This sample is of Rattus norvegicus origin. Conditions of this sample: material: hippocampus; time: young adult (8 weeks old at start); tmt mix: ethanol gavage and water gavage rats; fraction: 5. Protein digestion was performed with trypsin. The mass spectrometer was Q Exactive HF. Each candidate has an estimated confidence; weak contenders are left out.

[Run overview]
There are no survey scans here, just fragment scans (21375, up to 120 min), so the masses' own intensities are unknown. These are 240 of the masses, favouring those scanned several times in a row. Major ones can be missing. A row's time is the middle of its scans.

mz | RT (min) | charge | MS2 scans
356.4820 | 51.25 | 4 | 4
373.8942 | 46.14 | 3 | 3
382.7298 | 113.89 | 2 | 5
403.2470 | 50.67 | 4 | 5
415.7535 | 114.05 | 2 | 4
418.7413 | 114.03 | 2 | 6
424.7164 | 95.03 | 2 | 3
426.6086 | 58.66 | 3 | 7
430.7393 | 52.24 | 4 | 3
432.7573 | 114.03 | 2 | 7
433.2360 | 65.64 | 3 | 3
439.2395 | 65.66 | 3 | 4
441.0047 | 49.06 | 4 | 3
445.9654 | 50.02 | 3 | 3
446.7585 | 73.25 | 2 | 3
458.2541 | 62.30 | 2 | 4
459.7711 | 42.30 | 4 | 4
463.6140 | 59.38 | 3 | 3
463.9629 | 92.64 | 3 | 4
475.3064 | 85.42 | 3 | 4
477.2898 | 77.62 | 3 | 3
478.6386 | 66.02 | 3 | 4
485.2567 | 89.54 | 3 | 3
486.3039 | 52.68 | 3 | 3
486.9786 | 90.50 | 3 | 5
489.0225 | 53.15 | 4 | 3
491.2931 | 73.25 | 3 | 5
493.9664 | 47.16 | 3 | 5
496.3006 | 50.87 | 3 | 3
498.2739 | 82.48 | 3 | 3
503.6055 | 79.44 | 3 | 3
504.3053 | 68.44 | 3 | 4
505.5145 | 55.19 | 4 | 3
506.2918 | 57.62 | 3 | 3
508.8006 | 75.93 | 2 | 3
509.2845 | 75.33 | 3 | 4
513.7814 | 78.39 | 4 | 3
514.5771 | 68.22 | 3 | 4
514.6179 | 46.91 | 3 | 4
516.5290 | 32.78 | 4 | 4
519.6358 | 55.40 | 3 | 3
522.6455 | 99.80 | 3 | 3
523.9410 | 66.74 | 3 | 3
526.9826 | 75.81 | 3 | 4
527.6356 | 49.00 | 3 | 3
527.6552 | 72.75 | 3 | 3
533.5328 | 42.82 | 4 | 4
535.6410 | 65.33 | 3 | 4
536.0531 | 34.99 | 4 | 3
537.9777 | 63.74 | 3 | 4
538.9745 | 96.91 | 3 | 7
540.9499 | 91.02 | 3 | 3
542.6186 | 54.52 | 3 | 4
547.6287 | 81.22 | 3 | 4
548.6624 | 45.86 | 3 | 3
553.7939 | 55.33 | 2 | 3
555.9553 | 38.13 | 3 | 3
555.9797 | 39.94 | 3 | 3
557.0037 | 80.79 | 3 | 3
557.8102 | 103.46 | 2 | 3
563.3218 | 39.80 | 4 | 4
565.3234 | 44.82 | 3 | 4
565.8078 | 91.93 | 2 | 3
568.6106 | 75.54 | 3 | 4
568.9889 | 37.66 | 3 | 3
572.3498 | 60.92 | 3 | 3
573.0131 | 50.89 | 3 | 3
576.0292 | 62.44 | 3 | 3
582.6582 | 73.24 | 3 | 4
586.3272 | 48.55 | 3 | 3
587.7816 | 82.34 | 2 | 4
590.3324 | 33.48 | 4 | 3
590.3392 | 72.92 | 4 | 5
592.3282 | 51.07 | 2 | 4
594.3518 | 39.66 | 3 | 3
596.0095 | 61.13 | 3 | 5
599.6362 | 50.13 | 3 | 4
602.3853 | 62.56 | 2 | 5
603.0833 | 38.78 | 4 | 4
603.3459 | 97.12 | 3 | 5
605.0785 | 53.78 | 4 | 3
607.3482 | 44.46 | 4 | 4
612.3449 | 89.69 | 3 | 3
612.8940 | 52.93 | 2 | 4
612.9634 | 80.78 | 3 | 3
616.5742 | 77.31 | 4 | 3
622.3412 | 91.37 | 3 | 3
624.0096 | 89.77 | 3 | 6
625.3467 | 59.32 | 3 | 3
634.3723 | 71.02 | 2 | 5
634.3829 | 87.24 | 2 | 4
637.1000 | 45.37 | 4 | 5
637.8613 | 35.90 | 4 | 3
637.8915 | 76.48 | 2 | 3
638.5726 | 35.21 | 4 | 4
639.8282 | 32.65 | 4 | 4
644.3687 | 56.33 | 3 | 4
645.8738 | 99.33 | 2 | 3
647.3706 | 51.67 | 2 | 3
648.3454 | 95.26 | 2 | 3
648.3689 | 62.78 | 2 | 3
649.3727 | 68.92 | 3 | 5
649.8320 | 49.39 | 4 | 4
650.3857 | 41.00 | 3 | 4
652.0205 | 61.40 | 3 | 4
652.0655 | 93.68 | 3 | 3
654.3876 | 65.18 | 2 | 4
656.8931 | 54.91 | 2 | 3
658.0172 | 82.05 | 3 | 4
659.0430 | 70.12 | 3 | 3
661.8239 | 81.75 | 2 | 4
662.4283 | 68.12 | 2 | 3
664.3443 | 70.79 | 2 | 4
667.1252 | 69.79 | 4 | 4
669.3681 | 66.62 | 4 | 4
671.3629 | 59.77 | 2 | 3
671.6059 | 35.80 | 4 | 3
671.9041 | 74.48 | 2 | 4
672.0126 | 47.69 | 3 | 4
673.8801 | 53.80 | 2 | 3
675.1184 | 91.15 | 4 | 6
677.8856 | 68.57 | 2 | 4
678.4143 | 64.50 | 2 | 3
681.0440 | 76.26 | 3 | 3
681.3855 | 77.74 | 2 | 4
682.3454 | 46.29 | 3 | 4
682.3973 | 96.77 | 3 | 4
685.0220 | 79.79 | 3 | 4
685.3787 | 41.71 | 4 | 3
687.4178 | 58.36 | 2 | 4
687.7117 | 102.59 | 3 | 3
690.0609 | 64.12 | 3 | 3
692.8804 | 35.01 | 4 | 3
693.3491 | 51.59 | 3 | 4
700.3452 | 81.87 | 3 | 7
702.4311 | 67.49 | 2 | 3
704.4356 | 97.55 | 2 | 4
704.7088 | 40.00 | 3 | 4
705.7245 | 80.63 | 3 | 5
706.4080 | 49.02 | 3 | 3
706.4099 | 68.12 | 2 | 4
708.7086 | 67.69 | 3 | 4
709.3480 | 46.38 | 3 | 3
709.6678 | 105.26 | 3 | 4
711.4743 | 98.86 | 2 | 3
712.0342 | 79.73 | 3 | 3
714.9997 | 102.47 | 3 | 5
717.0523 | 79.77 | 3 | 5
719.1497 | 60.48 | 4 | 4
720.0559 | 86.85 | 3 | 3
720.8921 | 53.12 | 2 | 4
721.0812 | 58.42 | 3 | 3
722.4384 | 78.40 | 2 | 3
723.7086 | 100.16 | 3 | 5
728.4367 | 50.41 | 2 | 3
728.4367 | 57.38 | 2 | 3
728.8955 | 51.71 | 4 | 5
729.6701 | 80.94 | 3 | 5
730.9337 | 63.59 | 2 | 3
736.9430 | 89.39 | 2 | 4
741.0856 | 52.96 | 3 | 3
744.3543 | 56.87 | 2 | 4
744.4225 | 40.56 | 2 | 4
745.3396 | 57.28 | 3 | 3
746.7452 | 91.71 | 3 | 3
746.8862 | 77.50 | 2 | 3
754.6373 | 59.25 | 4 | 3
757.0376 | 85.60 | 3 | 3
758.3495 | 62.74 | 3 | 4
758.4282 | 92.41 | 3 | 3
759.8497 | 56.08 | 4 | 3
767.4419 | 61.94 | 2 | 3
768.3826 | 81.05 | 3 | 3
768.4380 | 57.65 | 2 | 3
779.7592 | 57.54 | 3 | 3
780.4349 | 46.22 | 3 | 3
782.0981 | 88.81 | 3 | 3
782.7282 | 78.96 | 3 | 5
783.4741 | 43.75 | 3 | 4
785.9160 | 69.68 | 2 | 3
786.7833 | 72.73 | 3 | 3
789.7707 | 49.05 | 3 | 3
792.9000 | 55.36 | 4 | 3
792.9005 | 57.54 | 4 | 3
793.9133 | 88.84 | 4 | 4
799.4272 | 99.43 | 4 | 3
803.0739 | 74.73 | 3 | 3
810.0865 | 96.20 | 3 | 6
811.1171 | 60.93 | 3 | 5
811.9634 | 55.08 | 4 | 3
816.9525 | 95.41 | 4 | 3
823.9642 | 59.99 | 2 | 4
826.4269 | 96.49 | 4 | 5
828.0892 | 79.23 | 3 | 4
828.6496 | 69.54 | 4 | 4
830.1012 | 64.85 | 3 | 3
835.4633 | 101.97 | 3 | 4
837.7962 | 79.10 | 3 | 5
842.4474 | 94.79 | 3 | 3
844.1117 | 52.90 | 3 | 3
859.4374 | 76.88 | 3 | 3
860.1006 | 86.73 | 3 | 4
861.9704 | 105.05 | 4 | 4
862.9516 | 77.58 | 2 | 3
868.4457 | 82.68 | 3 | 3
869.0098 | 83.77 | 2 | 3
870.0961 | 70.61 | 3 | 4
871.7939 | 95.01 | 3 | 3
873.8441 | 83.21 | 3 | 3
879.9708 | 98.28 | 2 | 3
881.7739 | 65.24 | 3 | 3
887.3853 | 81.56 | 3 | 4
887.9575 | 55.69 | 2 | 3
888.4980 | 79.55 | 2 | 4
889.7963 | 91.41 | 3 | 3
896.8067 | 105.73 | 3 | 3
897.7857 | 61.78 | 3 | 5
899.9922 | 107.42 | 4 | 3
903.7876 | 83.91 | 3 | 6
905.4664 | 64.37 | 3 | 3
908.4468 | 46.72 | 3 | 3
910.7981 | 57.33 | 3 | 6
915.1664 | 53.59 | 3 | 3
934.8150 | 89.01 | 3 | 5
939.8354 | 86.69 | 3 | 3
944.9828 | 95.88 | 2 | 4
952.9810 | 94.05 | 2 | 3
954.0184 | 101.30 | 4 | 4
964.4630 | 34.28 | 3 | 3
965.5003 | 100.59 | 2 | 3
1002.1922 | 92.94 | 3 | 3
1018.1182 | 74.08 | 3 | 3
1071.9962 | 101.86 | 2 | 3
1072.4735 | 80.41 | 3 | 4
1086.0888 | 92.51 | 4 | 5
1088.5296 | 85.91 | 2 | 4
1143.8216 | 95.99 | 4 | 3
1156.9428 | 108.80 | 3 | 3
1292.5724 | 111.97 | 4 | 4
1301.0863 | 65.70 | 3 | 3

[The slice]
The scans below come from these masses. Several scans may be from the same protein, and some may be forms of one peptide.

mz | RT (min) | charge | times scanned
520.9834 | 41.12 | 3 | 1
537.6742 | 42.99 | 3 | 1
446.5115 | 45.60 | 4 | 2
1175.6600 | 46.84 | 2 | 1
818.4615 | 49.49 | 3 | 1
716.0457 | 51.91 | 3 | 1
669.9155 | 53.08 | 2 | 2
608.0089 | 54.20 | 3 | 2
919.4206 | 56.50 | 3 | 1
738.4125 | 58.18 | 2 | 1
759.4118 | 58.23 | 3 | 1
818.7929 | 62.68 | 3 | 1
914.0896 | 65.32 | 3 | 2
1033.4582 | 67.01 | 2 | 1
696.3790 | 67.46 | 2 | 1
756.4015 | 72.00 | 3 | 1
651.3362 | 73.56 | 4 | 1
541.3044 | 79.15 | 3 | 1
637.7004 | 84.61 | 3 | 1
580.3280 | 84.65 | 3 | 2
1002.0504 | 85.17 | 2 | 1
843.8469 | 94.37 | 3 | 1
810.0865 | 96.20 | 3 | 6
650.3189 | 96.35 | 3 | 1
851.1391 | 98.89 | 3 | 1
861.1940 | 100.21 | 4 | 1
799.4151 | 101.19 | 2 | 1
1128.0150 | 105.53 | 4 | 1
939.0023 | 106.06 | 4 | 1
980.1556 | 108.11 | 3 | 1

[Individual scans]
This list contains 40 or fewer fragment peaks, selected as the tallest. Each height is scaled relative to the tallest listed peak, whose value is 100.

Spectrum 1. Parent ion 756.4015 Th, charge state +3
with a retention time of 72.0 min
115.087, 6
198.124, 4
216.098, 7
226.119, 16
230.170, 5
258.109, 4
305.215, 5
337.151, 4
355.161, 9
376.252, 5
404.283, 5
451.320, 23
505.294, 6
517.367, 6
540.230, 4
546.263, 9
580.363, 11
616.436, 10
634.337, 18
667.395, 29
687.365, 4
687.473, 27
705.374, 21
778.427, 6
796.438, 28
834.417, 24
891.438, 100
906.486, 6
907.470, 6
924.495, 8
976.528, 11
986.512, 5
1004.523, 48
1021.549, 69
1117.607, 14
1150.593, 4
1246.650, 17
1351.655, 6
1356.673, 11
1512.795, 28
Peak annotations:
ion	m/z
y1 +K[TMTpro]	451.320
y2 +E	580.363
y3 +S	667.395
y4 +E	796.438
y5 +Q	924.495
y6 +P	1021.549
y7 +E	1150.593
b1 +[TMTpro]-A	376.252
b2 +E	505.294
b3 +E	634.337
b4 +A	705.374
b5 +E	834.417
b6 +G	891.438
b7 +I	1004.523
b8 +L	1117.607
b9 +E	1246.650
y4-H2O	778.427
y5-H2O	906.486
y5-NH3	907.470
b4-H2O	687.365
b7-H2O	986.512
a7	976.528
int. PQ-CO	198.124
int. PQ	226.119
int. QE	258.109
int. EPQ-H2O	337.151
int. EPQ	355.161
whole tag	305.215
Proposed peptide: [TMTpro]-AEEAEGILEPQESEK[TMTpro] (high, 99%)
Source protein: B box and SPRY domain-containing protein (Bspry, Q6P6S3)

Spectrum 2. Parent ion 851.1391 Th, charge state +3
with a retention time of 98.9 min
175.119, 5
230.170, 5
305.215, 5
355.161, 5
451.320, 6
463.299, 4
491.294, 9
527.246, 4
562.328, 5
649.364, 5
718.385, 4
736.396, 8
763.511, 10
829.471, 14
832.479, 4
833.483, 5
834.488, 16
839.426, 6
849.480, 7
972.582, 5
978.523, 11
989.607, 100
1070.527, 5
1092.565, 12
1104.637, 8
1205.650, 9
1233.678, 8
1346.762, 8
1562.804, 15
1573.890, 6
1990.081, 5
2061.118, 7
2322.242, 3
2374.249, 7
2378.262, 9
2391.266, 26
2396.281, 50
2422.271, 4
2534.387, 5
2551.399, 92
Peak annotations:
ion	m/z
y1 +R	175.119
y4 +GVK[TMTpro]	763.511
y6 +PE	989.607
y7 +D	1104.637
y8 +E	1233.678
y9 +L	1346.762
y11 +NL	1573.890
y15	1990.081
y16 +A	2061.118
b1 +[TMTpro]-W	491.294
b2 +A	562.328
b3 +S	649.364
b4 +S	736.396
b5 +L	849.480
b6 +E	978.523
b7 +N	1092.565
b8 +L	1205.650
b11 +LED	1562.804
y6-NH3	972.582
b4-H2O	718.385
a1	463.299
parent	2551.399
whole tag	305.215
Proposed peptide: [TMTpro]-WASSLENLLEDPEGVK[TMTpro]R (high, 99%)
Source protein: Regulator of G-protein signaling 10 (Rgs10, P49806)

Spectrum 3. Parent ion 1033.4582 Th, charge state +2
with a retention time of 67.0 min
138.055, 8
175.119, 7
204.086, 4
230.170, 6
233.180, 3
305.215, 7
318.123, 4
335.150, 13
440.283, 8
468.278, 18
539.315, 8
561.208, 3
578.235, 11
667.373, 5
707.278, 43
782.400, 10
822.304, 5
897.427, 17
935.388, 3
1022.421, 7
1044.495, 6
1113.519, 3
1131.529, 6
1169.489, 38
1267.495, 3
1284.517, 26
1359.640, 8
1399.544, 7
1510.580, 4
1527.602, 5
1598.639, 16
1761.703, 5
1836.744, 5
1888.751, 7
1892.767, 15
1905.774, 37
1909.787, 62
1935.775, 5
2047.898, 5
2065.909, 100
Peak annotations:
ion	m/z
y1 +R	175.119
y2 +C[Carbamidomethyl]	335.150
y4 +NE	578.235
y5 +E	707.278
y6 +D	822.304
y7 +L	935.388
y8 +S	1022.421
y9 +F	1169.489
y10 +D	1284.517
y11 +D	1399.544
y12 +Q	1527.602
y13 +A	1598.639
b1 +[TMTpro]-Y	468.278
b2 +A	539.315
b3 +Q	667.373
b4 +D	782.400
b5 +D	897.427
b6 +F	1044.495
b7 +S	1131.529
b9 +LD	1359.640
y2-NH3	318.123
y4-NH3	561.208
y10-NH3	1267.495
y12-NH3	1510.580
b7-H2O	1113.519
a1	440.283
parent	2065.909
whole tag	305.215
Proposed peptide: [TMTpro]-YAQDDFSLDENEC[Carbamidomethyl]R (high, 99%)
Source protein: Neuronal migration protein doublecortin (Dcx, Q9ESI7)

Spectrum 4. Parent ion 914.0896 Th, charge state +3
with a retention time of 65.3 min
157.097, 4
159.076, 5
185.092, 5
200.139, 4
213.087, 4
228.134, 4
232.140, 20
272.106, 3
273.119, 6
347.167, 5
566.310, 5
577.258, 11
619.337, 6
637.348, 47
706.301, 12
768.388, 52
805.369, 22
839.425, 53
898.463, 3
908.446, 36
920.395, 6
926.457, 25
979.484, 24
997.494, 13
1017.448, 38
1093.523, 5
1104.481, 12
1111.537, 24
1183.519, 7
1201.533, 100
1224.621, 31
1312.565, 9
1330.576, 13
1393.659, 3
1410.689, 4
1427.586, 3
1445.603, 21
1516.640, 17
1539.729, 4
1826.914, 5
Peak annotations:
ion	m/z
y2 +GR	232.140
y3 +D	347.167
y5 +TE	577.258
y6 +E	706.301
y7 +V	805.369
y8 +D	920.395
y9 +P	1017.448
y10 +S	1104.481
y11 +P	1201.533
y12 +E	1330.576
y13 +D	1445.603
y14 +A	1516.640
b3 +[TMTpro]-SSS	566.310
b4 +A	637.348
b5 +M	768.388
b6 +A	839.425
b7 +S	926.457
b8 +A	997.494
b9 +N	1111.537
b10 +L	1224.621
b12 +AD	1410.689
b13 +E	1539.729
y11-H2O	1183.519
y12-H2O	1312.565
y13-H2O	1427.586
b4-H2O	619.337
b7-H2O	908.446
b8-H2O	979.484
b9-H2O	1093.523
b12-NH3	1393.659
a7	898.463
int. PS-CO	157.097
int. SA	159.076
int. PS	185.092
int. NL-CO	200.139
int. PD	213.087
int. NL	228.134
int. SAN	273.119
Proposed peptide: [TMTpro]-SSSAMASANLADEPSPDVETEDGR (high, 99%)
Source protein: Caskin-1 (Caskin1, Q8VHK2)

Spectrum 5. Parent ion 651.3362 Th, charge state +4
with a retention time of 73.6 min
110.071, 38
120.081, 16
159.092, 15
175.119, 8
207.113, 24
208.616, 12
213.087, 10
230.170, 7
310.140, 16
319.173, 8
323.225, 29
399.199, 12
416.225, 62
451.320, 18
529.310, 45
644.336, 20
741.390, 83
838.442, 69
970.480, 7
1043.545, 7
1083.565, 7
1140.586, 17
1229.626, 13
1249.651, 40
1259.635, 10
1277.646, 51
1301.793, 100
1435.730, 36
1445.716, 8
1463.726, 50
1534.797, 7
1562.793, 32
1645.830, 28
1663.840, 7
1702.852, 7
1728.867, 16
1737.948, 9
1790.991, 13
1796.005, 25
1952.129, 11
Peak annotations:
ion	m/z
y1 +R	175.119
y3 +GS	319.173
y4 +P	416.225
y4 2+	208.616
y5 +I	529.310
y6 +D	644.336
y7 +P	741.390
y8 +P	838.442
b7	970.480
b8 +L	1083.565
b9 +G	1140.586
b10 +H	1277.646
b11 +W	1463.726
b12 +V	1562.793
b13 +T	1663.840
y4-NH3	399.199
b10-H2O	1259.635
b11-H2O	1445.716
b13-H2O	1645.830
a10	1249.651
a11	1435.730
a12	1534.797
int. PD	213.087
int. PPD	310.140
immonium H	110.071
immonium F	120.081
immonium W	159.092
Proposed peptide: [TMTpro]-SFGSGTELGHWVTTPPDIPGSR (high, 99%)
Source protein: Mitochondrial outer membrane protein SLC25A46 (Slc25a46, Q5EB62)

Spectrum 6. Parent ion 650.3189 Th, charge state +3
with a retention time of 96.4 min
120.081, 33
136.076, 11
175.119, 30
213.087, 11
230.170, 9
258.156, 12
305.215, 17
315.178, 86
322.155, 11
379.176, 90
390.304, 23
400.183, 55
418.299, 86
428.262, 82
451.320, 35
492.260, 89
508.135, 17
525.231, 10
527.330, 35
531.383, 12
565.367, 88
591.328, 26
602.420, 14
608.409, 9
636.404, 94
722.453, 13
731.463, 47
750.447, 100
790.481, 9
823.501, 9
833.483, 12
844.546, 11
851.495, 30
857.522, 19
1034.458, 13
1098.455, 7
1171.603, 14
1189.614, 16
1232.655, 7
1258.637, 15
Peak annotations:
ion	m/z
y1 +R	175.119
y2 +M[Oxidation]	322.155
y3 +G	379.176
y4 +L	492.260
y5 +V	591.328
y10	1098.455
b1 +[TMTpro]-I	418.299
b2 +F	565.367
b3 +A	636.404
b4 +N	750.447
b5 +T	851.495
y2-CH4SO	258.156
y3-CH4SO	315.178
y4-CH4SO	428.262
y5-CH4SO	527.330
y10-CH4SO	1034.458
b5-H2O	833.483
b9-H2O	1189.614
a1	390.304
a3	608.409
a4	722.453
a5	823.501
int. PD	213.087
int. PDSGC[Trioxidation]	508.135
immonium F	120.081
whole tag	305.215
Proposed peptide: [TMTpro]-IFANTPDSGC[Trioxidation]VLGM[Oxidation]R (fairly high, 85%)
Source protein: ATP-dependent 6-phosphofructokinase, muscle type (Pfkm, P47858)

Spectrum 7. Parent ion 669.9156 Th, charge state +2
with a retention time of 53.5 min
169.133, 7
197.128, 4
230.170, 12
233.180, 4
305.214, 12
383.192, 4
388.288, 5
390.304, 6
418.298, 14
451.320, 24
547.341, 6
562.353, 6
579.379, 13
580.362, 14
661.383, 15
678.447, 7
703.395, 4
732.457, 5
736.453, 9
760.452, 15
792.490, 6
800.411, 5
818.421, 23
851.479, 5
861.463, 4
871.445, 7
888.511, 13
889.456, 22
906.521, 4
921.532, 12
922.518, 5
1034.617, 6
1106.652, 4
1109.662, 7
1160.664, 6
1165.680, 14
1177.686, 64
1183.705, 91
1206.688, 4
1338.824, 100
Peak annotations:
ion	m/z
y1 +K[TMTpro]	451.320
y6	921.532
b1 +[TMTpro]-L	418.298
b6	888.511
y4-H2O	732.457
a1	390.304
parent	1338.824
whole tag	305.214
Proposed peptide: [TMTpro]-LNGEVAK[TMTpro] (very low, 25%); or [TMTpro]-LNEGVAK[TMTpro] (very low, 5%)
The order of two neighbouring residues is in doubt.
Source protein: Voltage-gated potassium channel KCNC1 (Kcnc1, P25122), if the peptide is right

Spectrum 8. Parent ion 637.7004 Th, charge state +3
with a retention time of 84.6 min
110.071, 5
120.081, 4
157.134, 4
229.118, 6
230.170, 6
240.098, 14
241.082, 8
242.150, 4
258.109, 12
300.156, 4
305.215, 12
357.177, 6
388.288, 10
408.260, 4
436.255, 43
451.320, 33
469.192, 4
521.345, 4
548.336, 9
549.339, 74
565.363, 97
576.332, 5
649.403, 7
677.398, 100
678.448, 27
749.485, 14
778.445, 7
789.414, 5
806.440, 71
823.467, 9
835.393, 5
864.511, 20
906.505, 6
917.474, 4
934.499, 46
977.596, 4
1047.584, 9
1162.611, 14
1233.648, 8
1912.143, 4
Peak annotations:
ion	m/z
y1 +K[TMTpro]	451.320
y2 +N	565.363
y3 +I	678.448
y4 +A	749.485
y5 +D	864.511
y6 +L	977.596
b1 +[TMTpro]-M	436.255
b2 +L	549.339
b3 +Q	677.398
b4 +E	806.440
b5 +Q	934.499
b6 +L	1047.584
b7 +D	1162.611
b8 +A	1233.648
y2-NH3	548.336
b4-NH3	789.414
b5-NH3	917.474
a1	408.260
a2	521.345
a3	649.403
a4	778.445
a5	906.505
int. LD	229.118
int. QE-H2O	240.098
int. LQ	242.150
int. QE	258.109
int. LDA	300.156
int. QLD	357.177
whole tag	305.215
Proposed peptide: [TMTpro]-MLQEQLDAINK[TMTpro] (high, 99%)
Source protein: PTPRF interacting protein alpha 2 (Ppfia2, A0A8I6AM56)

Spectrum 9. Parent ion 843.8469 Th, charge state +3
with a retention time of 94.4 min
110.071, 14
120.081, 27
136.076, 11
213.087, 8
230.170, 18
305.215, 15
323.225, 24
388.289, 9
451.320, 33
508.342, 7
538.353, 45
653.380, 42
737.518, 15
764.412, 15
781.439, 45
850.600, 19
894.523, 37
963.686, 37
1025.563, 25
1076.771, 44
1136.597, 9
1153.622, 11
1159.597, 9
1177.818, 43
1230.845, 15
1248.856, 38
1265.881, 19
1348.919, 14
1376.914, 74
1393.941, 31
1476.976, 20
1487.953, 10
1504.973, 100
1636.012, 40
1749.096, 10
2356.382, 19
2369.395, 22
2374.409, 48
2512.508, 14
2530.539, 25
Peak annotations:
ion	m/z
y1 +K[TMTpro]	451.320
y2 +S	538.353
y3 +D	653.380
y4 +Q	781.439
y5 +L	894.523
y6 +M	1025.563
y7 +Q	1153.622
b1 +[TMTpro]-K[TMTpro]	737.518
b2 +L	850.600
b3 +L	963.686
b4 +L	1076.771
b5 +T	1177.818
b6 +A	1248.856
b7 +Q	1376.914
b8 +Q	1504.973
b9 +M	1636.012
b10 +L	1749.096
y4-NH3	764.412
y7-NH3	1136.597
b6-H2O	1230.845
b8-NH3	1487.953
a7	1348.919
a8	1476.976
whole tag	305.215
Proposed peptide: [TMTpro]-K[TMTpro]LLLTAQQMLQDSK[TMTpro] (high, 99%)
Source protein: Serine/threonine-protein kinase N1 (Pkn1, Q63433)

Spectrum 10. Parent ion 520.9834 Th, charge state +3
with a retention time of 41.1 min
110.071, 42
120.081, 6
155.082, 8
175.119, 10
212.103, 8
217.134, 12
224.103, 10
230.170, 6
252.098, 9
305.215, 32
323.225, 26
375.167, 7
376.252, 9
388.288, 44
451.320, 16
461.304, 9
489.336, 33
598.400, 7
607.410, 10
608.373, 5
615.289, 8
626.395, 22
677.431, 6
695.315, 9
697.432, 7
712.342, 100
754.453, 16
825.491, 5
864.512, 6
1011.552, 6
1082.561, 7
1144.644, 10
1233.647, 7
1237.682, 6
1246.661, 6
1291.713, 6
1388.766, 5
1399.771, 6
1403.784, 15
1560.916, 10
Peak annotations:
ion	m/z
y1 +K[TMTpro]	451.320
y3 +GV	607.410
y6 +GAE	864.512
b1 +[TMTpro]-A	376.252
b2 +L	489.336
b3 +H	626.395
b4 +A	697.432
b5 +G	754.453
b6 +A	825.491
b8 +EG	1011.552
a3	598.400
immonium H	110.071
whole tag	305.215
Proposed peptide: [TMTpro]-ALHAGAEGVK[TMTpro] (high, 99%)
Source protein: Caskin-1 (Caskin1, Q8VHK2)

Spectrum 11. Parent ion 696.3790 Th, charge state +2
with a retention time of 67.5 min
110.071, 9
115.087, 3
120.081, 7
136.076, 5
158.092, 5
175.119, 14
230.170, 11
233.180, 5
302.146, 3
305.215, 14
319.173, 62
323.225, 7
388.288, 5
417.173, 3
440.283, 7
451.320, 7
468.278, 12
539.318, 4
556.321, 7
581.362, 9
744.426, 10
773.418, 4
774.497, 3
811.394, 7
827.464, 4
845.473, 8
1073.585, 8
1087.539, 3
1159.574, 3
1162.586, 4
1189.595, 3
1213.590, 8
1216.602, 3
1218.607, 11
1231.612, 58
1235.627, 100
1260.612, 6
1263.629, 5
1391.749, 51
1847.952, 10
Peak annotations:
ion	m/z
y1 +R	175.119
y3 +GS	319.173
y7	811.394
b1 +[TMTpro]-Y	468.278
b2 +I	581.362
b3 +Y	744.426
b4 +T	845.473
b6 +ID	1073.585
y1-NH3	158.092
y3-NH3	302.146
y4-NH3	417.173
b4-H2O	827.464
a1	440.283
parent	1391.749
immonium Y	136.076
whole tag	305.215
Proposed peptide: [TMTpro]-YIYTIDGSR (high, 99%)
Source protein: Neuronal migration protein doublecortin (Dcx, Q9ESI7)

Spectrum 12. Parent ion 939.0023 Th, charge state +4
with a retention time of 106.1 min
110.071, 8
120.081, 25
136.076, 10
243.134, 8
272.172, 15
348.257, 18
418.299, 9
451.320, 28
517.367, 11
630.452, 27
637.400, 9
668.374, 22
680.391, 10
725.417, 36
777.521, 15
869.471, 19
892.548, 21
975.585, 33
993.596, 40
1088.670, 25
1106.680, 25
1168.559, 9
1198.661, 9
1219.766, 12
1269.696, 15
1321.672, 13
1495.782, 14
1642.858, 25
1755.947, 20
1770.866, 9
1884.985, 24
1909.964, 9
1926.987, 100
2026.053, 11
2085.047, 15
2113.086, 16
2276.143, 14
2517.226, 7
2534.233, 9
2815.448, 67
Peak annotations:
ion	m/z
y2 +PR	272.172
y6	668.374
y10	1168.559
y14	1926.987
y15 +V	2026.053
y16 +S	2113.086
y17 +Y	2276.143
y19 +EE	2534.233
b1 +[TMTpro]-I	418.299
b2 +V	517.367
b3 +L	630.452
b4 +F	777.521
b5 +D	892.548
b6 +T	993.596
b7 +L	1106.680
b8 +L	1219.766
y14-NH3	1909.964
y19-NH3	2517.226
b6-H2O	975.585
b7-H2O	1088.670
int. LE	243.134
immonium F	120.081
immonium Y	136.076
Proposed peptide: [TMTpro]-IVLFDTLLEEYSVPNK[TMTpro]DNQEEPGLEPR (high, 99%)
Source protein: CAAX prenyl protease (Zmpste24, A6IS04)

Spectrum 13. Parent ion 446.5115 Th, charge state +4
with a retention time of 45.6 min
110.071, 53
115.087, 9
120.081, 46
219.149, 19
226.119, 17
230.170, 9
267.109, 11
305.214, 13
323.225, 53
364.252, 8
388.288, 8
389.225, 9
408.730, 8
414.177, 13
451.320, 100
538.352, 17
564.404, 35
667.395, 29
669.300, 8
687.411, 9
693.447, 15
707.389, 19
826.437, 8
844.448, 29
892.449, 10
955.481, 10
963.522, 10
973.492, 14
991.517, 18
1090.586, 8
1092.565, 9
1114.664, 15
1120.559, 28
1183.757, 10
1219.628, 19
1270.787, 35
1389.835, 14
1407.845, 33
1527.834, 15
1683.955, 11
Peak annotations:
ion	m/z
y1 +K[TMTpro]	451.320
y2 +L	564.404
y3 +E	693.447
b6	991.517
b7 +V	1090.586
b8 +E	1219.628
a6	963.522
int. FEH	414.177
immonium H	110.071
immonium F	120.081
whole tag	305.214
Proposed peptide: [TMTpro]-VFEHSSVELK[TMTpro] (fairly high, 90%)
Source protein: S-formylglutathione hydrolase (Esd, B0BNE5)

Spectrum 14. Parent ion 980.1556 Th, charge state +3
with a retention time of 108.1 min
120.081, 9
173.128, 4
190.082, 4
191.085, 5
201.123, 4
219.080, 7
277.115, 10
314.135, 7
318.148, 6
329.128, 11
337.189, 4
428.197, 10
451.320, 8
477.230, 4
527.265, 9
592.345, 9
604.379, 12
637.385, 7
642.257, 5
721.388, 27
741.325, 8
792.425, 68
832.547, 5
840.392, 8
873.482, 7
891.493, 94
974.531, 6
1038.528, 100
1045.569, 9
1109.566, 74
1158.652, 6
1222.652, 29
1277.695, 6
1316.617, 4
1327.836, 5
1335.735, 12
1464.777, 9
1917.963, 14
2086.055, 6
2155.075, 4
Peak annotations:
ion	m/z
y2 +GN	190.082
y3 +S	277.115
y5 +SL	477.230
y13	1316.617
b3 +[TMTpro]-MGV	592.345
b4 +E	721.388
b5 +A	792.425
b6 +V	891.493
b7 +M[Oxidation]	1038.528
b8 +A	1109.566
b9 +L	1222.652
b10 +L	1335.735
b11 +E	1464.777
b6-H2O	873.482
b7-CH4SO	974.531
b8-CH4SO	1045.569
b9-CH4SO	1158.652
b16-H2O	1917.963
b18-H2O	2086.055
int. SL-CO	173.128
int. M[Oxidation]A-CO	191.085
int. SL	201.123
int. M[Oxidation]A	219.080
int. TPD	314.135
int. AVM[Oxidation]	318.148
int. PAC[Carbamidomethyl]	329.128
int. PAC[Carbamidomethyl]V	428.197
int. PAC[Carbamidomethyl]VV	527.265
int. PDTPAC[Carbamidomethyl]	642.257
Proposed peptide: [TMTpro]-MGVEAVM[Oxidation]ALLEGTPDTPAC[Carbamidomethyl]VVSLSGN (high, 99%)
Source protein: ATP-dependent 6-phosphofructokinase, muscle type (Pfkm, P47858)

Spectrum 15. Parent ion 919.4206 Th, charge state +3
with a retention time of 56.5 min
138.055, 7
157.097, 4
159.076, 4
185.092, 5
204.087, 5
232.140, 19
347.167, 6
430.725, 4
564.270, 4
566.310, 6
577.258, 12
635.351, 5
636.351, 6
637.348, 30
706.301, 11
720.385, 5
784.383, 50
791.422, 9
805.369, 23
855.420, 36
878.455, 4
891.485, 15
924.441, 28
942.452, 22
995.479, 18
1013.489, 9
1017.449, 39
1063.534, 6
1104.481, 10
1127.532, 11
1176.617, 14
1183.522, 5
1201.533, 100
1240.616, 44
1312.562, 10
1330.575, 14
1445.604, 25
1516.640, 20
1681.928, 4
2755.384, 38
Compared with scan 4, the neutral mass is about 15.99 Da heavier. Recurring here: scan 4's y6, y7, y9, y10, y11, y12, y13 and y14. Moved by the same mass: that scan's b5 to 784.383, b6 to 855.420, b7 to 942.452, b8 to 1013.489, b9 to 1127.532.
Peak annotations:
ion	m/z
y2 +GR	232.140
y3 +D	347.167
y5 +TE	577.258
y6 +E	706.301
y7 +V	805.369
y9 +PD	1017.449
y10 +S	1104.481
y11 +P	1201.533
y12 +E	1330.575
y13 +D	1445.604
y14 +A	1516.640
b3 +[TMTpro]-SSS	566.310
b4 +A	637.348
b5 +M[Oxidation]	784.383
b6 +A	855.420
b7 +S	942.452
b8 +A	1013.489
b9 +N	1127.532
b10 +L	1240.616
y11-H2O	1183.522
y12-H2O	1312.562
b5-CH4SO	720.385
b6-CH4SO	791.422
b7-CH4SO	878.455
b7-H2O	924.441
b8-H2O	995.479
b9-CH4SO	1063.534
b10-CH4SO	1176.617
int. PS-CO	157.097
int. SA	159.076
int. PS	185.092
Proposed peptide: [TMTpro]-SSSAM[Oxidation]ASANLADEPSPDVETEDGR (high, 99%)
Source protein: Caskin-1 (Caskin1, Q8VHK2)

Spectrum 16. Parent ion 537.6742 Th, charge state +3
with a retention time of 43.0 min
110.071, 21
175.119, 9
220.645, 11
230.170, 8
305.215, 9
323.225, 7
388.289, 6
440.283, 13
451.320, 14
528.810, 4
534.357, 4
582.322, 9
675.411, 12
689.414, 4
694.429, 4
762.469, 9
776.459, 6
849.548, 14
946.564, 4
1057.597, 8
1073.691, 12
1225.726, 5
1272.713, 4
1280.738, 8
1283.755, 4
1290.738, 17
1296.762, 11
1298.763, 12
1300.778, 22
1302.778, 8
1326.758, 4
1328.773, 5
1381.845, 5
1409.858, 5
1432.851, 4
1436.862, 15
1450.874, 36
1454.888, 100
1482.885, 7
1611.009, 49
Peak annotations:
ion	m/z
y1 +R	175.119
y4 +ELK[TMTpro]	849.548
b2 +TK[TMTpro]	534.357
b4 +LD	762.469
y5-H2O	946.564
parent	1611.009
whole tag	305.215
Proposed peptide: TK[TMTpro]LDELK[TMTpro]R (low, 55%)
Source protein: Nucleobindin-1 (Nucb1, Q63083), if the peptide is right

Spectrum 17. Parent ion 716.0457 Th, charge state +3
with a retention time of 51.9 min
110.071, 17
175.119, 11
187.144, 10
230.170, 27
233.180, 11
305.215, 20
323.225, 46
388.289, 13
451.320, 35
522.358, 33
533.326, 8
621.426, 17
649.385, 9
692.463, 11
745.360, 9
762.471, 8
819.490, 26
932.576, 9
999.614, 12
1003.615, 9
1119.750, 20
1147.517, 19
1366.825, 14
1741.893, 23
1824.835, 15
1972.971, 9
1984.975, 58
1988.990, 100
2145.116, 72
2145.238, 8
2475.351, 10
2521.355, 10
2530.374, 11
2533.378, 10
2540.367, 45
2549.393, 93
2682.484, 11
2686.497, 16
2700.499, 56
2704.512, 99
Peak annotations:
ion	m/z
y1 +R	175.119
y6	745.360
y9 +IC[Carbamidomethyl]E	1147.517
b3 +[TMTpro]-FK[TMTpro]D	999.614
whole tag	305.215
Proposed peptide: [TMTpro]-FK[TMTpro]DIC[Carbamidomethyl]EAQNEQR (fairly high, 90%)
Source protein: Inhibitory synaptic factor 2A (Insyn2a, A0ABK0LF46)

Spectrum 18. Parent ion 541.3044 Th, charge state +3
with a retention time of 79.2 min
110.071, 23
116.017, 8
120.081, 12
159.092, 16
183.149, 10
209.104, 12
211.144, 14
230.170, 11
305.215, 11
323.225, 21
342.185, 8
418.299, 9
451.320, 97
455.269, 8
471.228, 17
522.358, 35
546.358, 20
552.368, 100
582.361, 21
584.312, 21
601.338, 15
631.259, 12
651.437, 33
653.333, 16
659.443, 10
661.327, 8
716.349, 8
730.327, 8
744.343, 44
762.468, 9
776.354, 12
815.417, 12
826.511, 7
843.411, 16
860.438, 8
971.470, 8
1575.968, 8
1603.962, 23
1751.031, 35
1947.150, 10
Peak annotations:
ion	m/z
y1 +K[TMTpro]	451.320
y2 +T	552.368
y3 +V	651.437
b2 +LP	211.144
b4 +LM	455.269
b5 +E	584.312
b6 +C[Carbamidomethyl]	744.343
b7 +V	843.411
b8 +Q	971.470
y4-NH3	762.468
a2	183.149
a6	716.349
a7	815.417
int. PLM	342.185
int. PLME	471.228
int. PLMEC[Carbamidomethyl]	631.259
int. PLMEC[Carbamidomethyl]V	730.327
whole tag	305.215
Proposed peptide: LPLMEC[Carbamidomethyl]VQVTK[TMTpro] (high, 98%)
Source protein: ATP-dependent 6-phosphofructokinase, muscle type (Pfkm, P47858) (or a close relative)

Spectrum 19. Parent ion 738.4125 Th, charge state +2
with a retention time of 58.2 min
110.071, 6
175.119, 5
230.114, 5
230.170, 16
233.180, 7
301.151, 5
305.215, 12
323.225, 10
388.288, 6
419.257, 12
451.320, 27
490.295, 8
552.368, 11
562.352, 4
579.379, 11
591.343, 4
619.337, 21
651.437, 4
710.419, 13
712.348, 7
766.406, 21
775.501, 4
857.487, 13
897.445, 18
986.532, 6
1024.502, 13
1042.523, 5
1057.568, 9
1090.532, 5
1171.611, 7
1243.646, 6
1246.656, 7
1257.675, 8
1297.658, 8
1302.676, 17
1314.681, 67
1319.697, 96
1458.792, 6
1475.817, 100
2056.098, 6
Peak annotations:
ion	m/z
y1 +K[TMTpro]	451.320
y2 +Q	579.379
y3 +M	710.419
y4 +F	857.487
y5 +E	986.532
y6 +A	1057.568
b1 +[TMTpro]-N	419.257
b2 +A	490.295
b3 +E	619.337
b4 +F	766.406
b5 +M	897.445
y2-NH3	562.352
a3	591.343
parent	1475.817
whole tag	305.215
Proposed peptide: [TMTpro]-NAEFMQK[TMTpro] (high, 99%)
Source protein: 25-hydroxycholesterol 7-alpha-hydroxylase (Cyp7b1, Q63688)

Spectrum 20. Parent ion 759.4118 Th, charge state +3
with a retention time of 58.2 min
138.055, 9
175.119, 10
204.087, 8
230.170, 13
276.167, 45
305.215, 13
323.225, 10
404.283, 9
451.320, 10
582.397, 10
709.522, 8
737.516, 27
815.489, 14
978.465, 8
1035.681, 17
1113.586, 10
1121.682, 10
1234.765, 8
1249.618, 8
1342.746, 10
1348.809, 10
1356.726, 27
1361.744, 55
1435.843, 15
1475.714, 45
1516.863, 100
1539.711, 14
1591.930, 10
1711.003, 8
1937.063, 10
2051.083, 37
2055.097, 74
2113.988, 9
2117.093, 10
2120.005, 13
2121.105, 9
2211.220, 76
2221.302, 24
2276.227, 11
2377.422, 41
Peak annotations:
ion	m/z
y1 +R	175.119
y2 +T	276.167
y14	1539.711
b1 +[TMTpro]-K[TMTpro]	737.516
b5	1121.682
b6 +I	1234.765
b7 +N	1348.809
b8 +S	1435.843
b10 +VG	1591.930
y9-CH4SO	978.465
y12-CH4SO	1249.618
y14-CH4SO	1475.714
b13-CH4SO	1937.063
a1	709.522
parent	2276.227
whole tag	305.215
Proposed peptide: [TMTpro]-K[TMTpro]PEGTINSVGFM[Oxidation]DTR (high, 99%)
Source protein: Signal-induced proliferation-associated 1-like protein 1 (Sipa1l1, O35412)

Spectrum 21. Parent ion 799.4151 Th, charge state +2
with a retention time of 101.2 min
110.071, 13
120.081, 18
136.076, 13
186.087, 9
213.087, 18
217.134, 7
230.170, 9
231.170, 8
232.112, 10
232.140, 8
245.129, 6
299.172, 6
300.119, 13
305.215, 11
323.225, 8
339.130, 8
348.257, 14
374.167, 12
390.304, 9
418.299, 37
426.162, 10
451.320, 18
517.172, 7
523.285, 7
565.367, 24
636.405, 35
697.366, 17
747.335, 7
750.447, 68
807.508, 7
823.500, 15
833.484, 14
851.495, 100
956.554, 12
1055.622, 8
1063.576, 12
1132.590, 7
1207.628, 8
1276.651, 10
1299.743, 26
Relative to scan 6, the neutral mass is about 351.12 Da lighter. The peaks in common include that scan's b1, b2, b3, b4 and b5. Moved by the same mass: that scan's y10 to 747.335 (y7 here).
Peak annotations:
ion	m/z
y2 +VL	231.170
y7	747.335
b1 +[TMTpro]-I	418.299
b2 +F	565.367
b3 +A	636.405
b4 +N	750.447
b5 +T	851.495
b7 +PD	1063.576
b9 +SG	1207.628
b5-H2O	833.484
b8-H2O	1132.590
a1	390.304
a5	823.500
int. AN	186.087
int. PD	213.087
int. PDS	300.119
int. PDSGC[Carbamidomethyl]	517.172
immonium F	120.081
whole tag	305.215
Proposed peptide: [TMTpro]-IFANTPDSGC[Carbamidomethyl]VL (high, 99%)
Source protein: ATP-dependent 6-phosphofructokinase, muscle type (Pfkm, P47858)

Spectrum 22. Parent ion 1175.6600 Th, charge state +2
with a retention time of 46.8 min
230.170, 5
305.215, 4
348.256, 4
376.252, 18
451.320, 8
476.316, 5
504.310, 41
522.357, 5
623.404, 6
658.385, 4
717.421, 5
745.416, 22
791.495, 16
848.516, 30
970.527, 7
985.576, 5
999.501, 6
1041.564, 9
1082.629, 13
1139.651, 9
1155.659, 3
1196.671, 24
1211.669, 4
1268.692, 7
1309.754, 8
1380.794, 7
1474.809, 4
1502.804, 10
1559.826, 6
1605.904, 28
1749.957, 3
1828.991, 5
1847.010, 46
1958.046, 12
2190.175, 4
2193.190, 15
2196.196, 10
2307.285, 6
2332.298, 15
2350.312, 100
Peak annotations:
ion	m/z
y1 +K[TMTpro]	451.320
y2 +A	522.357
y3 +T	623.404
y5 +PA	791.495
y6 +G	848.516
y7 +H	985.576
y8 +P	1082.629
y9 +G	1139.651
y10 +G	1196.671
y11 +L	1309.754
y12 +A	1380.794
y14 +PQ	1605.904
y16 +GS	1749.957
y17 +P	1847.010
b1 +[TMTpro]-A	376.252
b2 +Q	504.310
b4 +PG	658.385
b5 +S	745.416
b7 +PQ	970.527
b8 +A	1041.564
b10 +LG	1211.669
b11 +G	1268.692
b13 +PH	1502.804
b14 +G	1559.826
y18-NH3	1958.046
a1	348.256
a2	476.316
a5	717.421
a13	1474.809
parent	2350.312
whole tag	305.215
Proposed peptide: [TMTpro]-AQPGSPQALGGPHGPATAK[TMTpro] (high, 99%)
Source protein: Caskin-1 (Caskin1, Q8VHK2)

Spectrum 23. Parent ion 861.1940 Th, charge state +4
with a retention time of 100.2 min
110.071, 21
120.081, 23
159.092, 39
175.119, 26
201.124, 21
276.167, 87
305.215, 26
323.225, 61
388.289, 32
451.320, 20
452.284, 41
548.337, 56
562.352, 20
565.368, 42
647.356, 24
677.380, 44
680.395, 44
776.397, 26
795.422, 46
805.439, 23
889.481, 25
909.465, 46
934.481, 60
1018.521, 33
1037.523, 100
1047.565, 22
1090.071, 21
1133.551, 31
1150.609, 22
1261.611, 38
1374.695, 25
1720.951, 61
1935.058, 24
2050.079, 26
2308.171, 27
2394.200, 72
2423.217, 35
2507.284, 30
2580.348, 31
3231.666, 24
Peak annotations:
ion	m/z
y1 +R	175.119
y5	647.356
y6 +E	776.397
y7 +L	889.481
y8 +E	1018.521
y9 +D	1133.551
y10 +Q	1261.611
y11 +L	1374.695
y13 +K[TMTpro]Q	1935.058
y14 +D	2050.079
y15 2+ +E	1090.071
y16 +E	2308.171
b2 +DK[TMTpro]	548.337
b3 +E	677.380
b4 +Q	805.439
b5 +E	934.481
b6 +L	1047.565
whole tag	305.215
Proposed peptide: DK[TMTpro]EQELSEEDK[TMTpro]QLQDELEMLVER (high, 99%)
Source protein: 26S proteasome non-ATPase regulatory subunit 2 (Psmd2, Q4FZT9)

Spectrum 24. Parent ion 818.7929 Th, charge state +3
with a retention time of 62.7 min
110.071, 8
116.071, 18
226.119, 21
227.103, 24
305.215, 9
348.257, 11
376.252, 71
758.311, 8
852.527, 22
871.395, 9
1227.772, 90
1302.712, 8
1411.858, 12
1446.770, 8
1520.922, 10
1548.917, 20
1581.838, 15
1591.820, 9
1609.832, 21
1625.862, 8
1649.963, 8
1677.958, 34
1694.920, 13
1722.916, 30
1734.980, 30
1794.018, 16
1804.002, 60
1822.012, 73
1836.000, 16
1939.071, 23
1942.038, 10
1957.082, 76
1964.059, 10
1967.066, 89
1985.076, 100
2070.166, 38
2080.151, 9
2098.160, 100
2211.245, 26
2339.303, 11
Peak annotations:
ion	m/z
y1 +P	116.071
b1 +[TMTpro]-A	376.252
b6	1227.772
b8 +PS	1411.858
b9 +H	1548.917
b10 +E	1677.958
b11 +G	1734.980
b12 +S	1822.012
b13 +Y	1985.076
b14 +L	2098.160
b15 +L	2211.245
b16 +Q	2339.303
y2-H2O	226.119
y2-NH3	227.103
y15-H2O	1964.059
b12-H2O	1804.002
b13-H2O	1967.066
b14-H2O	2080.151
a1	348.257
a9	1520.922
a10	1649.963
a12	1794.018
a13	1957.082
a14	2070.166
int. PPPQK[TMTpro]	852.527
immonium H	110.071
whole tag	305.215
Proposed peptide: [TMTpro]-APPPQK[TMTpro]PSHEGSYLLQP (high, 99%)
Source protein: RGD1565232 (Predicted) (Enho, A6IIW2)

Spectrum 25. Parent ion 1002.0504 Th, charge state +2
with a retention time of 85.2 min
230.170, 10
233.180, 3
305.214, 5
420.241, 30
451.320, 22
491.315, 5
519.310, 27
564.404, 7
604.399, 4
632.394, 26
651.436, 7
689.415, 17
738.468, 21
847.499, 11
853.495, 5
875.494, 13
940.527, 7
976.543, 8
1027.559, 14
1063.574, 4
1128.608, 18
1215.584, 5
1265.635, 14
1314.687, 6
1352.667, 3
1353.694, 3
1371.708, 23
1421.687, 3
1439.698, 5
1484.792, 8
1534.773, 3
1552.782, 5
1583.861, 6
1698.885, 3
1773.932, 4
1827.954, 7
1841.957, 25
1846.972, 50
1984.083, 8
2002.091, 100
Peak annotations:
ion	m/z
y1 +K[TMTpro]	451.320
y2 +L	564.404
y3 +S	651.436
y4 +S	738.468
y5 +D	853.495
y6 +S	940.527
y7 +S	1027.559
y8 +T	1128.608
y9 +W	1314.687
y10 +G	1371.708
y11 +I	1484.792
y12 +V	1583.861
b1 +[TMTpro]-D	420.241
b2 +V	519.310
b3 +I	632.394
b4 +G	689.415
b5 +W	875.494
b6 +T	976.543
b7 +S	1063.574
b9 +SD	1265.635
b10 +S	1352.667
b11 +S	1439.698
b12 +L	1552.782
y10-H2O	1353.694
b11-H2O	1421.687
b12-H2O	1534.773
a2	491.315
a3	604.399
a5	847.499
whole tag	305.214
Proposed peptide: [TMTpro]-DVIGWTSSDSSLK[TMTpro] (high, 99%)
Source protein: Signal-induced proliferation-associated 1-like protein 1 (Sipa1l1, O35412)

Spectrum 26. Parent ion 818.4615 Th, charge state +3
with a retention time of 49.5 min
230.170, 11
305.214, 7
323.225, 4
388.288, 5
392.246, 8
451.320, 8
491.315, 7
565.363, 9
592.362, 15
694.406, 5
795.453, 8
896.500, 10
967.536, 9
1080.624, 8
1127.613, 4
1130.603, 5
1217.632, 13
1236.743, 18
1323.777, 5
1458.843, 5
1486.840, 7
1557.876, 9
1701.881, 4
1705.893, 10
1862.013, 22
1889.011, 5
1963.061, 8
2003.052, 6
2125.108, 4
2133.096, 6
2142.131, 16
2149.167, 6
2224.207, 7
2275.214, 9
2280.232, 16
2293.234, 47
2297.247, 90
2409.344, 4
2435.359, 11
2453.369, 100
Peak annotations:
ion	m/z
y1 +K[TMTpro]	451.320
y2 +N	565.363
y3 +E	694.406
y4 +T	795.453
y5 +T	896.500
y6 +A	967.536
y7 +Y	1130.603
y8 +S	1217.632
y11 +PK[TMTpro]N[Deamidated]	1862.013
y12 +T	1963.061
b1 +[TMTpro]-S	392.246
b2 +V	491.315
b3 +T	592.362
b6 +PK[TMTpro]N[Deamidated]	1236.743
b7 +S	1323.777
b8 +Y	1486.840
b9 +A	1557.876
b12 +TTE	1889.011
b13 +N	2003.052
a8	1458.843
parent	2453.369
whole tag	305.214
Proposed peptide: [TMTpro]-SVTPK[TMTpro]N[Deamidated]SYATTENK[TMTpro] (high, 98%)
Source protein: BAR/IMD domain-containing adapter protein 2 (Baiap2, Q6GMN2)

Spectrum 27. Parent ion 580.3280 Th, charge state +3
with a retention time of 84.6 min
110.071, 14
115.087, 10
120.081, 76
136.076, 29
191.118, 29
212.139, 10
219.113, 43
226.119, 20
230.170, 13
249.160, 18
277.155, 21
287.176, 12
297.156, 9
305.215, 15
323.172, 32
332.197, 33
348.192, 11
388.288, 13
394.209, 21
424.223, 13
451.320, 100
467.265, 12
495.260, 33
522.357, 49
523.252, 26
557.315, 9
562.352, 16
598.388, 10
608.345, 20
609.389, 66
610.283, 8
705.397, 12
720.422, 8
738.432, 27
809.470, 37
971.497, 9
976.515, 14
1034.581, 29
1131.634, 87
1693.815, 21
Peak annotations:
ion	m/z
y1 +K[TMTpro]	451.320
y2 +A	522.357
y3 +S	609.389
y4 +E	738.432
y5 +A	809.470
y7 +PQ	1034.581
y8 +P	1131.634
b2 +FA	219.113
b3 +I	332.197
b4 +Y	495.260
b5 +L	608.345
b6 +P	705.397
y4-H2O	720.422
y8-H2O 2+	557.315
a2	191.118
a4	467.265
int. PQ	226.119
int. IY-CO	249.160
int. IY	277.155
int. PQA	297.156
int. PPQ	323.172
int. AIY	348.192
int. PPQA	394.209
int. PPQAE	523.252
int. PPQAES	610.283
immonium F	120.081
immonium Y	136.076
whole tag	305.215
Proposed peptide: FAIYLPPQAESAK[TMTpro] (high, 99%)
Source protein: S-formylglutathione hydrolase (Esd, B0BNE5)

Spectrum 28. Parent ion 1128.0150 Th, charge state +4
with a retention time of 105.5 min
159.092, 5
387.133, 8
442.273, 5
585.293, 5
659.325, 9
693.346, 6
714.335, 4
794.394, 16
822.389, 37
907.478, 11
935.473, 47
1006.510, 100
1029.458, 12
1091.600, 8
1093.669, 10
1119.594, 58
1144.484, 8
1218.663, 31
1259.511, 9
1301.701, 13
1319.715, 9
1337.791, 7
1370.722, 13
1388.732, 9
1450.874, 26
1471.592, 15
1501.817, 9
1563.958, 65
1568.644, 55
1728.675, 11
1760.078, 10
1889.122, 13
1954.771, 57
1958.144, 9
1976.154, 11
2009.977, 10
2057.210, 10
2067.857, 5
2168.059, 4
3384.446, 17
Peak annotations:
ion	m/z
y4	585.293
y5 +E	714.335
y7 +WE	1029.458
y8 +D	1144.484
y9 +D	1259.511
y11 +PD	1471.592
y12 +P	1568.644
y13 +C[Carbamidomethyl]	1728.675
y15 +PE	1954.771
y16 +I	2067.857
b1 +[TMTpro]-H	442.273
b3 +C[Carbamidomethyl]G	659.325
b4 +Y	822.389
b5 +L	935.473
b6 +A	1006.510
b7 +L	1119.594
b8 +V	1218.663
b9 +T	1319.715
b16	2009.977
b9-H2O	1301.701
b10-H2O	1388.732
b11-H2O	1501.817
a4	794.394
a5	907.478
a7	1091.600
int. PEC[Carbamidomethyl]	387.133
immonium W	159.092
Proposed peptide: [TMTpro]-HC[Carbamidomethyl]GYLALVTSLSC[Carbamidomethyl]GADWVFIPEC[Carbamidomethyl]PPDDDWEEHLC[Carbamidomethyl]R (high, 99%)
Source protein: ATP-dependent 6-phosphofructokinase, muscle type (Pfkm, P47858)

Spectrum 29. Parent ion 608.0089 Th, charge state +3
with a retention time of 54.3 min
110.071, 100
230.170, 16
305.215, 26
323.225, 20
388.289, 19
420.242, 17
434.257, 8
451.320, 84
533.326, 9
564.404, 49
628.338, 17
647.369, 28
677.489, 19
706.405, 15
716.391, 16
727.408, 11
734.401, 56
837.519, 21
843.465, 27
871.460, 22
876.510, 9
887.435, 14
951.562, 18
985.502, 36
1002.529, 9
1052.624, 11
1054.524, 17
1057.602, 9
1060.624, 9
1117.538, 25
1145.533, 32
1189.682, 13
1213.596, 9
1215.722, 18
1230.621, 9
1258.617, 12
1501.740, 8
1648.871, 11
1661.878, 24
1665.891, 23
Peak annotations:
ion	m/z
y1 +K[TMTpro]	451.320
y2 +I	564.404
y3 +L	677.489
y4 +C[Carbamidomethyl]	837.519
y5 +N	951.562
b1 +[TMTpro]-D	420.242
b2 +L	533.326
b3 +N	647.369
b4 +S	734.401
b5 +H	871.460
b6 +N	985.502
b7 +C[Carbamidomethyl]	1145.533
b8 +L	1258.617
b4-H2O	716.391
a4	706.405
a5	843.465
a7	1117.538
a8	1230.621
immonium H	110.071
whole tag	305.215
Proposed peptide: [TMTpro]-DLNSHNC[Carbamidomethyl]LIK[TMTpro] (high, 99%)
Source protein: LIM domain kinase 2 (Limk2, P53670)

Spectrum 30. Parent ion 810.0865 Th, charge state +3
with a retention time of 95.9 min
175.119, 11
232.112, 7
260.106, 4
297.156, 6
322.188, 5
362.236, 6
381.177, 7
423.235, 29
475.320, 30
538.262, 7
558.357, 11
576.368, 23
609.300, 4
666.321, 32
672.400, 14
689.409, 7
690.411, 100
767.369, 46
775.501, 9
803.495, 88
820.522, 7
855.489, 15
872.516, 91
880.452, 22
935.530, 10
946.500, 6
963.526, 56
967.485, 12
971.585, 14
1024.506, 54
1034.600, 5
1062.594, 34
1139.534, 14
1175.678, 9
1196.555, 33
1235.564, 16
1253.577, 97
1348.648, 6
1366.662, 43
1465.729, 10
Peak annotations:
ion	m/z
y1 +R	175.119
y2 +F	322.188
y3 +T	423.235
y4 +D	538.262
y5 +A	609.300
y6 +G	666.321
y7 +T	767.369
y8 +L	880.452
y9 +S	967.485
y10 +G	1024.506
y11 +D	1139.534
y12 +G	1196.555
y13 +G	1253.577
y14 +I	1366.662
y15 +V	1465.729
b1 +[TMTpro]-G	362.236
b2 +I	475.320
b3 +T	576.368
b4 +N	690.411
b5 +L	803.495
b6 +C[Carbamidomethyl]	963.526
b7 +V	1062.594
b8 +I	1175.678
y13-H2O	1235.564
y14-H2O	1348.648
b3-H2O	558.357
b4-H2O	672.400
b6-NH3	946.500
a5	775.501
a6	935.530
a7	1034.600
int. C[Carbamidomethyl]V-CO	232.112
int. C[Carbamidomethyl]V	260.106
Proposed peptide: [TMTpro]-GITNLC[Carbamidomethyl]VIGGDGSLTGADTFR (high, 99%)
Source protein: ATP-dependent 6-phosphofructokinase, muscle type (Pfkm, P47858)

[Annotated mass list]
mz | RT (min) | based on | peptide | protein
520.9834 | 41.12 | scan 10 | [TMTpro]-ALHAGAEGVK[TMTpro] | Caskin1
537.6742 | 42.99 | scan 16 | TK[TMTpro]LDELK[TMTpro]R (uncertain) | Nucb1, if the peptide is right
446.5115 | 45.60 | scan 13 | [TMTpro]-VFEHSSVELK[TMTpro] | Esd
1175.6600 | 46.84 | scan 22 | [TMTpro]-AQPGSPQALGGPHGPATAK[TMTpro] | Caskin1
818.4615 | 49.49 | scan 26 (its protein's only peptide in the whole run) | [TMTpro]-SVTPK[TMTpro]N[Deamidated]SYATTENK[TMTpro] | Baiap2 (rests on one peptide)
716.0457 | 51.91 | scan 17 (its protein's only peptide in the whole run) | [TMTpro]-FK[TMTpro]DIC[Carbamidomethyl]EAQNEQR | Insyn2a (rests on one peptide)
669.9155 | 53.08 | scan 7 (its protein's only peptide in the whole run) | [TMTpro]-LNGEVAK[TMTpro] (only a guess) | Kcnc1, if the peptide is right (rests on one peptide)
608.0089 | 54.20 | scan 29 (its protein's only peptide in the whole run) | [TMTpro]-DLNSHNC[Carbamidomethyl]LIK[TMTpro] | Limk2 (rests on one peptide)
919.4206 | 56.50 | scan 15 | [TMTpro]-SSSAM[Oxidation]ASANLADEPSPDVETEDGR | Caskin1
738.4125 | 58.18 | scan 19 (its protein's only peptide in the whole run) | [TMTpro]-NAEFMQK[TMTpro] | Cyp7b1 (rests on one peptide)
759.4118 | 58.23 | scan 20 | [TMTpro]-K[TMTpro]PEGTINSVGFM[Oxidation]DTR | Sipa1l1
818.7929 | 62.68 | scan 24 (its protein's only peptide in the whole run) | [TMTpro]-APPPQK[TMTpro]PSHEGSYLLQP | Enho (rests on one peptide)
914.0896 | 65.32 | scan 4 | [TMTpro]-SSSAMASANLADEPSPDVETEDGR | Caskin1
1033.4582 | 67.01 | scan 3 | [TMTpro]-YAQDDFSLDENEC[Carbamidomethyl]R | Dcx
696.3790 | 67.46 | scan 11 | [TMTpro]-YIYTIDGSR | Dcx
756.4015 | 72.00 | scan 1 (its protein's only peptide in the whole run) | [TMTpro]-AEEAEGILEPQESEK[TMTpro] | Bspry (rests on one peptide)
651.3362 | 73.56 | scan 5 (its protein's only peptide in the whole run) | [TMTpro]-SFGSGTELGHWVTTPPDIPGSR | Slc25a46 (rests on one peptide)
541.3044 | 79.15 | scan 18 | LPLMEC[Carbamidomethyl]VQVTK[TMTpro] | Pfkm (or a close relative)
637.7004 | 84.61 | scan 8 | [TMTpro]-MLQEQLDAINK[TMTpro] | Ppfia2
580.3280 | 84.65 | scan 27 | FAIYLPPQAESAK[TMTpro] | Esd
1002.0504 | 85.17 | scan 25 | [TMTpro]-DVIGWTSSDSSLK[TMTpro] | Sipa1l1
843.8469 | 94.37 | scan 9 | [TMTpro]-K[TMTpro]LLLTAQQMLQDSK[TMTpro] | Pkn1
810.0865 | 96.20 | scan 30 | [TMTpro]-GITNLC[Carbamidomethyl]VIGGDGSLTGADTFR | Pfkm
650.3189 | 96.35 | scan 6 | [TMTpro]-IFANTPDSGC[Trioxidation]VLGM[Oxidation]R | Pfkm
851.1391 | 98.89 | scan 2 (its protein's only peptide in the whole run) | [TMTpro]-WASSLENLLEDPEGVK[TMTpro]R | Rgs10 (rests on one peptide)
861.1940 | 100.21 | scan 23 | DK[TMTpro]EQELSEEDK[TMTpro]QLQDELEMLVER | Psmd2
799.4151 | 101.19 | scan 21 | [TMTpro]-IFANTPDSGC[Carbamidomethyl]VL | Pfkm
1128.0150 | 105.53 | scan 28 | [TMTpro]-HC[Carbamidomethyl]GYLALVTSLSC[Carbamidomethyl]GADWVFIPEC[Carbamidomethyl]PPDDDWEEHLC[Carbamidomethyl]R | Pfkm
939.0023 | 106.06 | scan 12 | [TMTpro]-IVLFDTLLEEYSVPNK[TMTpro]DNQEEPGLEPR | Zmpste24
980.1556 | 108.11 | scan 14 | [TMTpro]-MGVEAVM[Oxidation]ALLEGTPDTPAC[Carbamidomethyl]VVSLSGN | Pfkm

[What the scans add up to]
- Scans 3 and 11: 2 peptides of Neuronal migration protein doublecortin (Dcx, Q9ESI7). These scans cover residues 103-111 and 259-272 of its 365 residues.
- Scans 4, 10, 15 and 22: 3 peptides of Caskin-1 (Caskin1, Q8VHK2). These scans cover residues 404-413, 786-804 and 954-977 of its 1430 residues.
- Scans 6, 14, 18, 21, 28 and 30: 6 peptides of ATP-dependent 6-phosphofructokinase, muscle type (Pfkm, P47858). These scans cover residues 109-129, 211-245, 316-341, 346-356 and 700-714 of its 780 residues. 1 of the peptides could also come from a close relative.
- Scans 13 and 27: 2 peptides of S-formylglutathione hydrolase (Esd, B0BNE5). These scans cover residues 18-27 and 32-44 of its 282 residues.
- Scans 20 and 25: 2 peptides of Signal-induced proliferation-associated 1-like protein 1 (Sipa1l1, O35412). These scans cover residues 942-954 and 1507-1521 of its 1822 residues.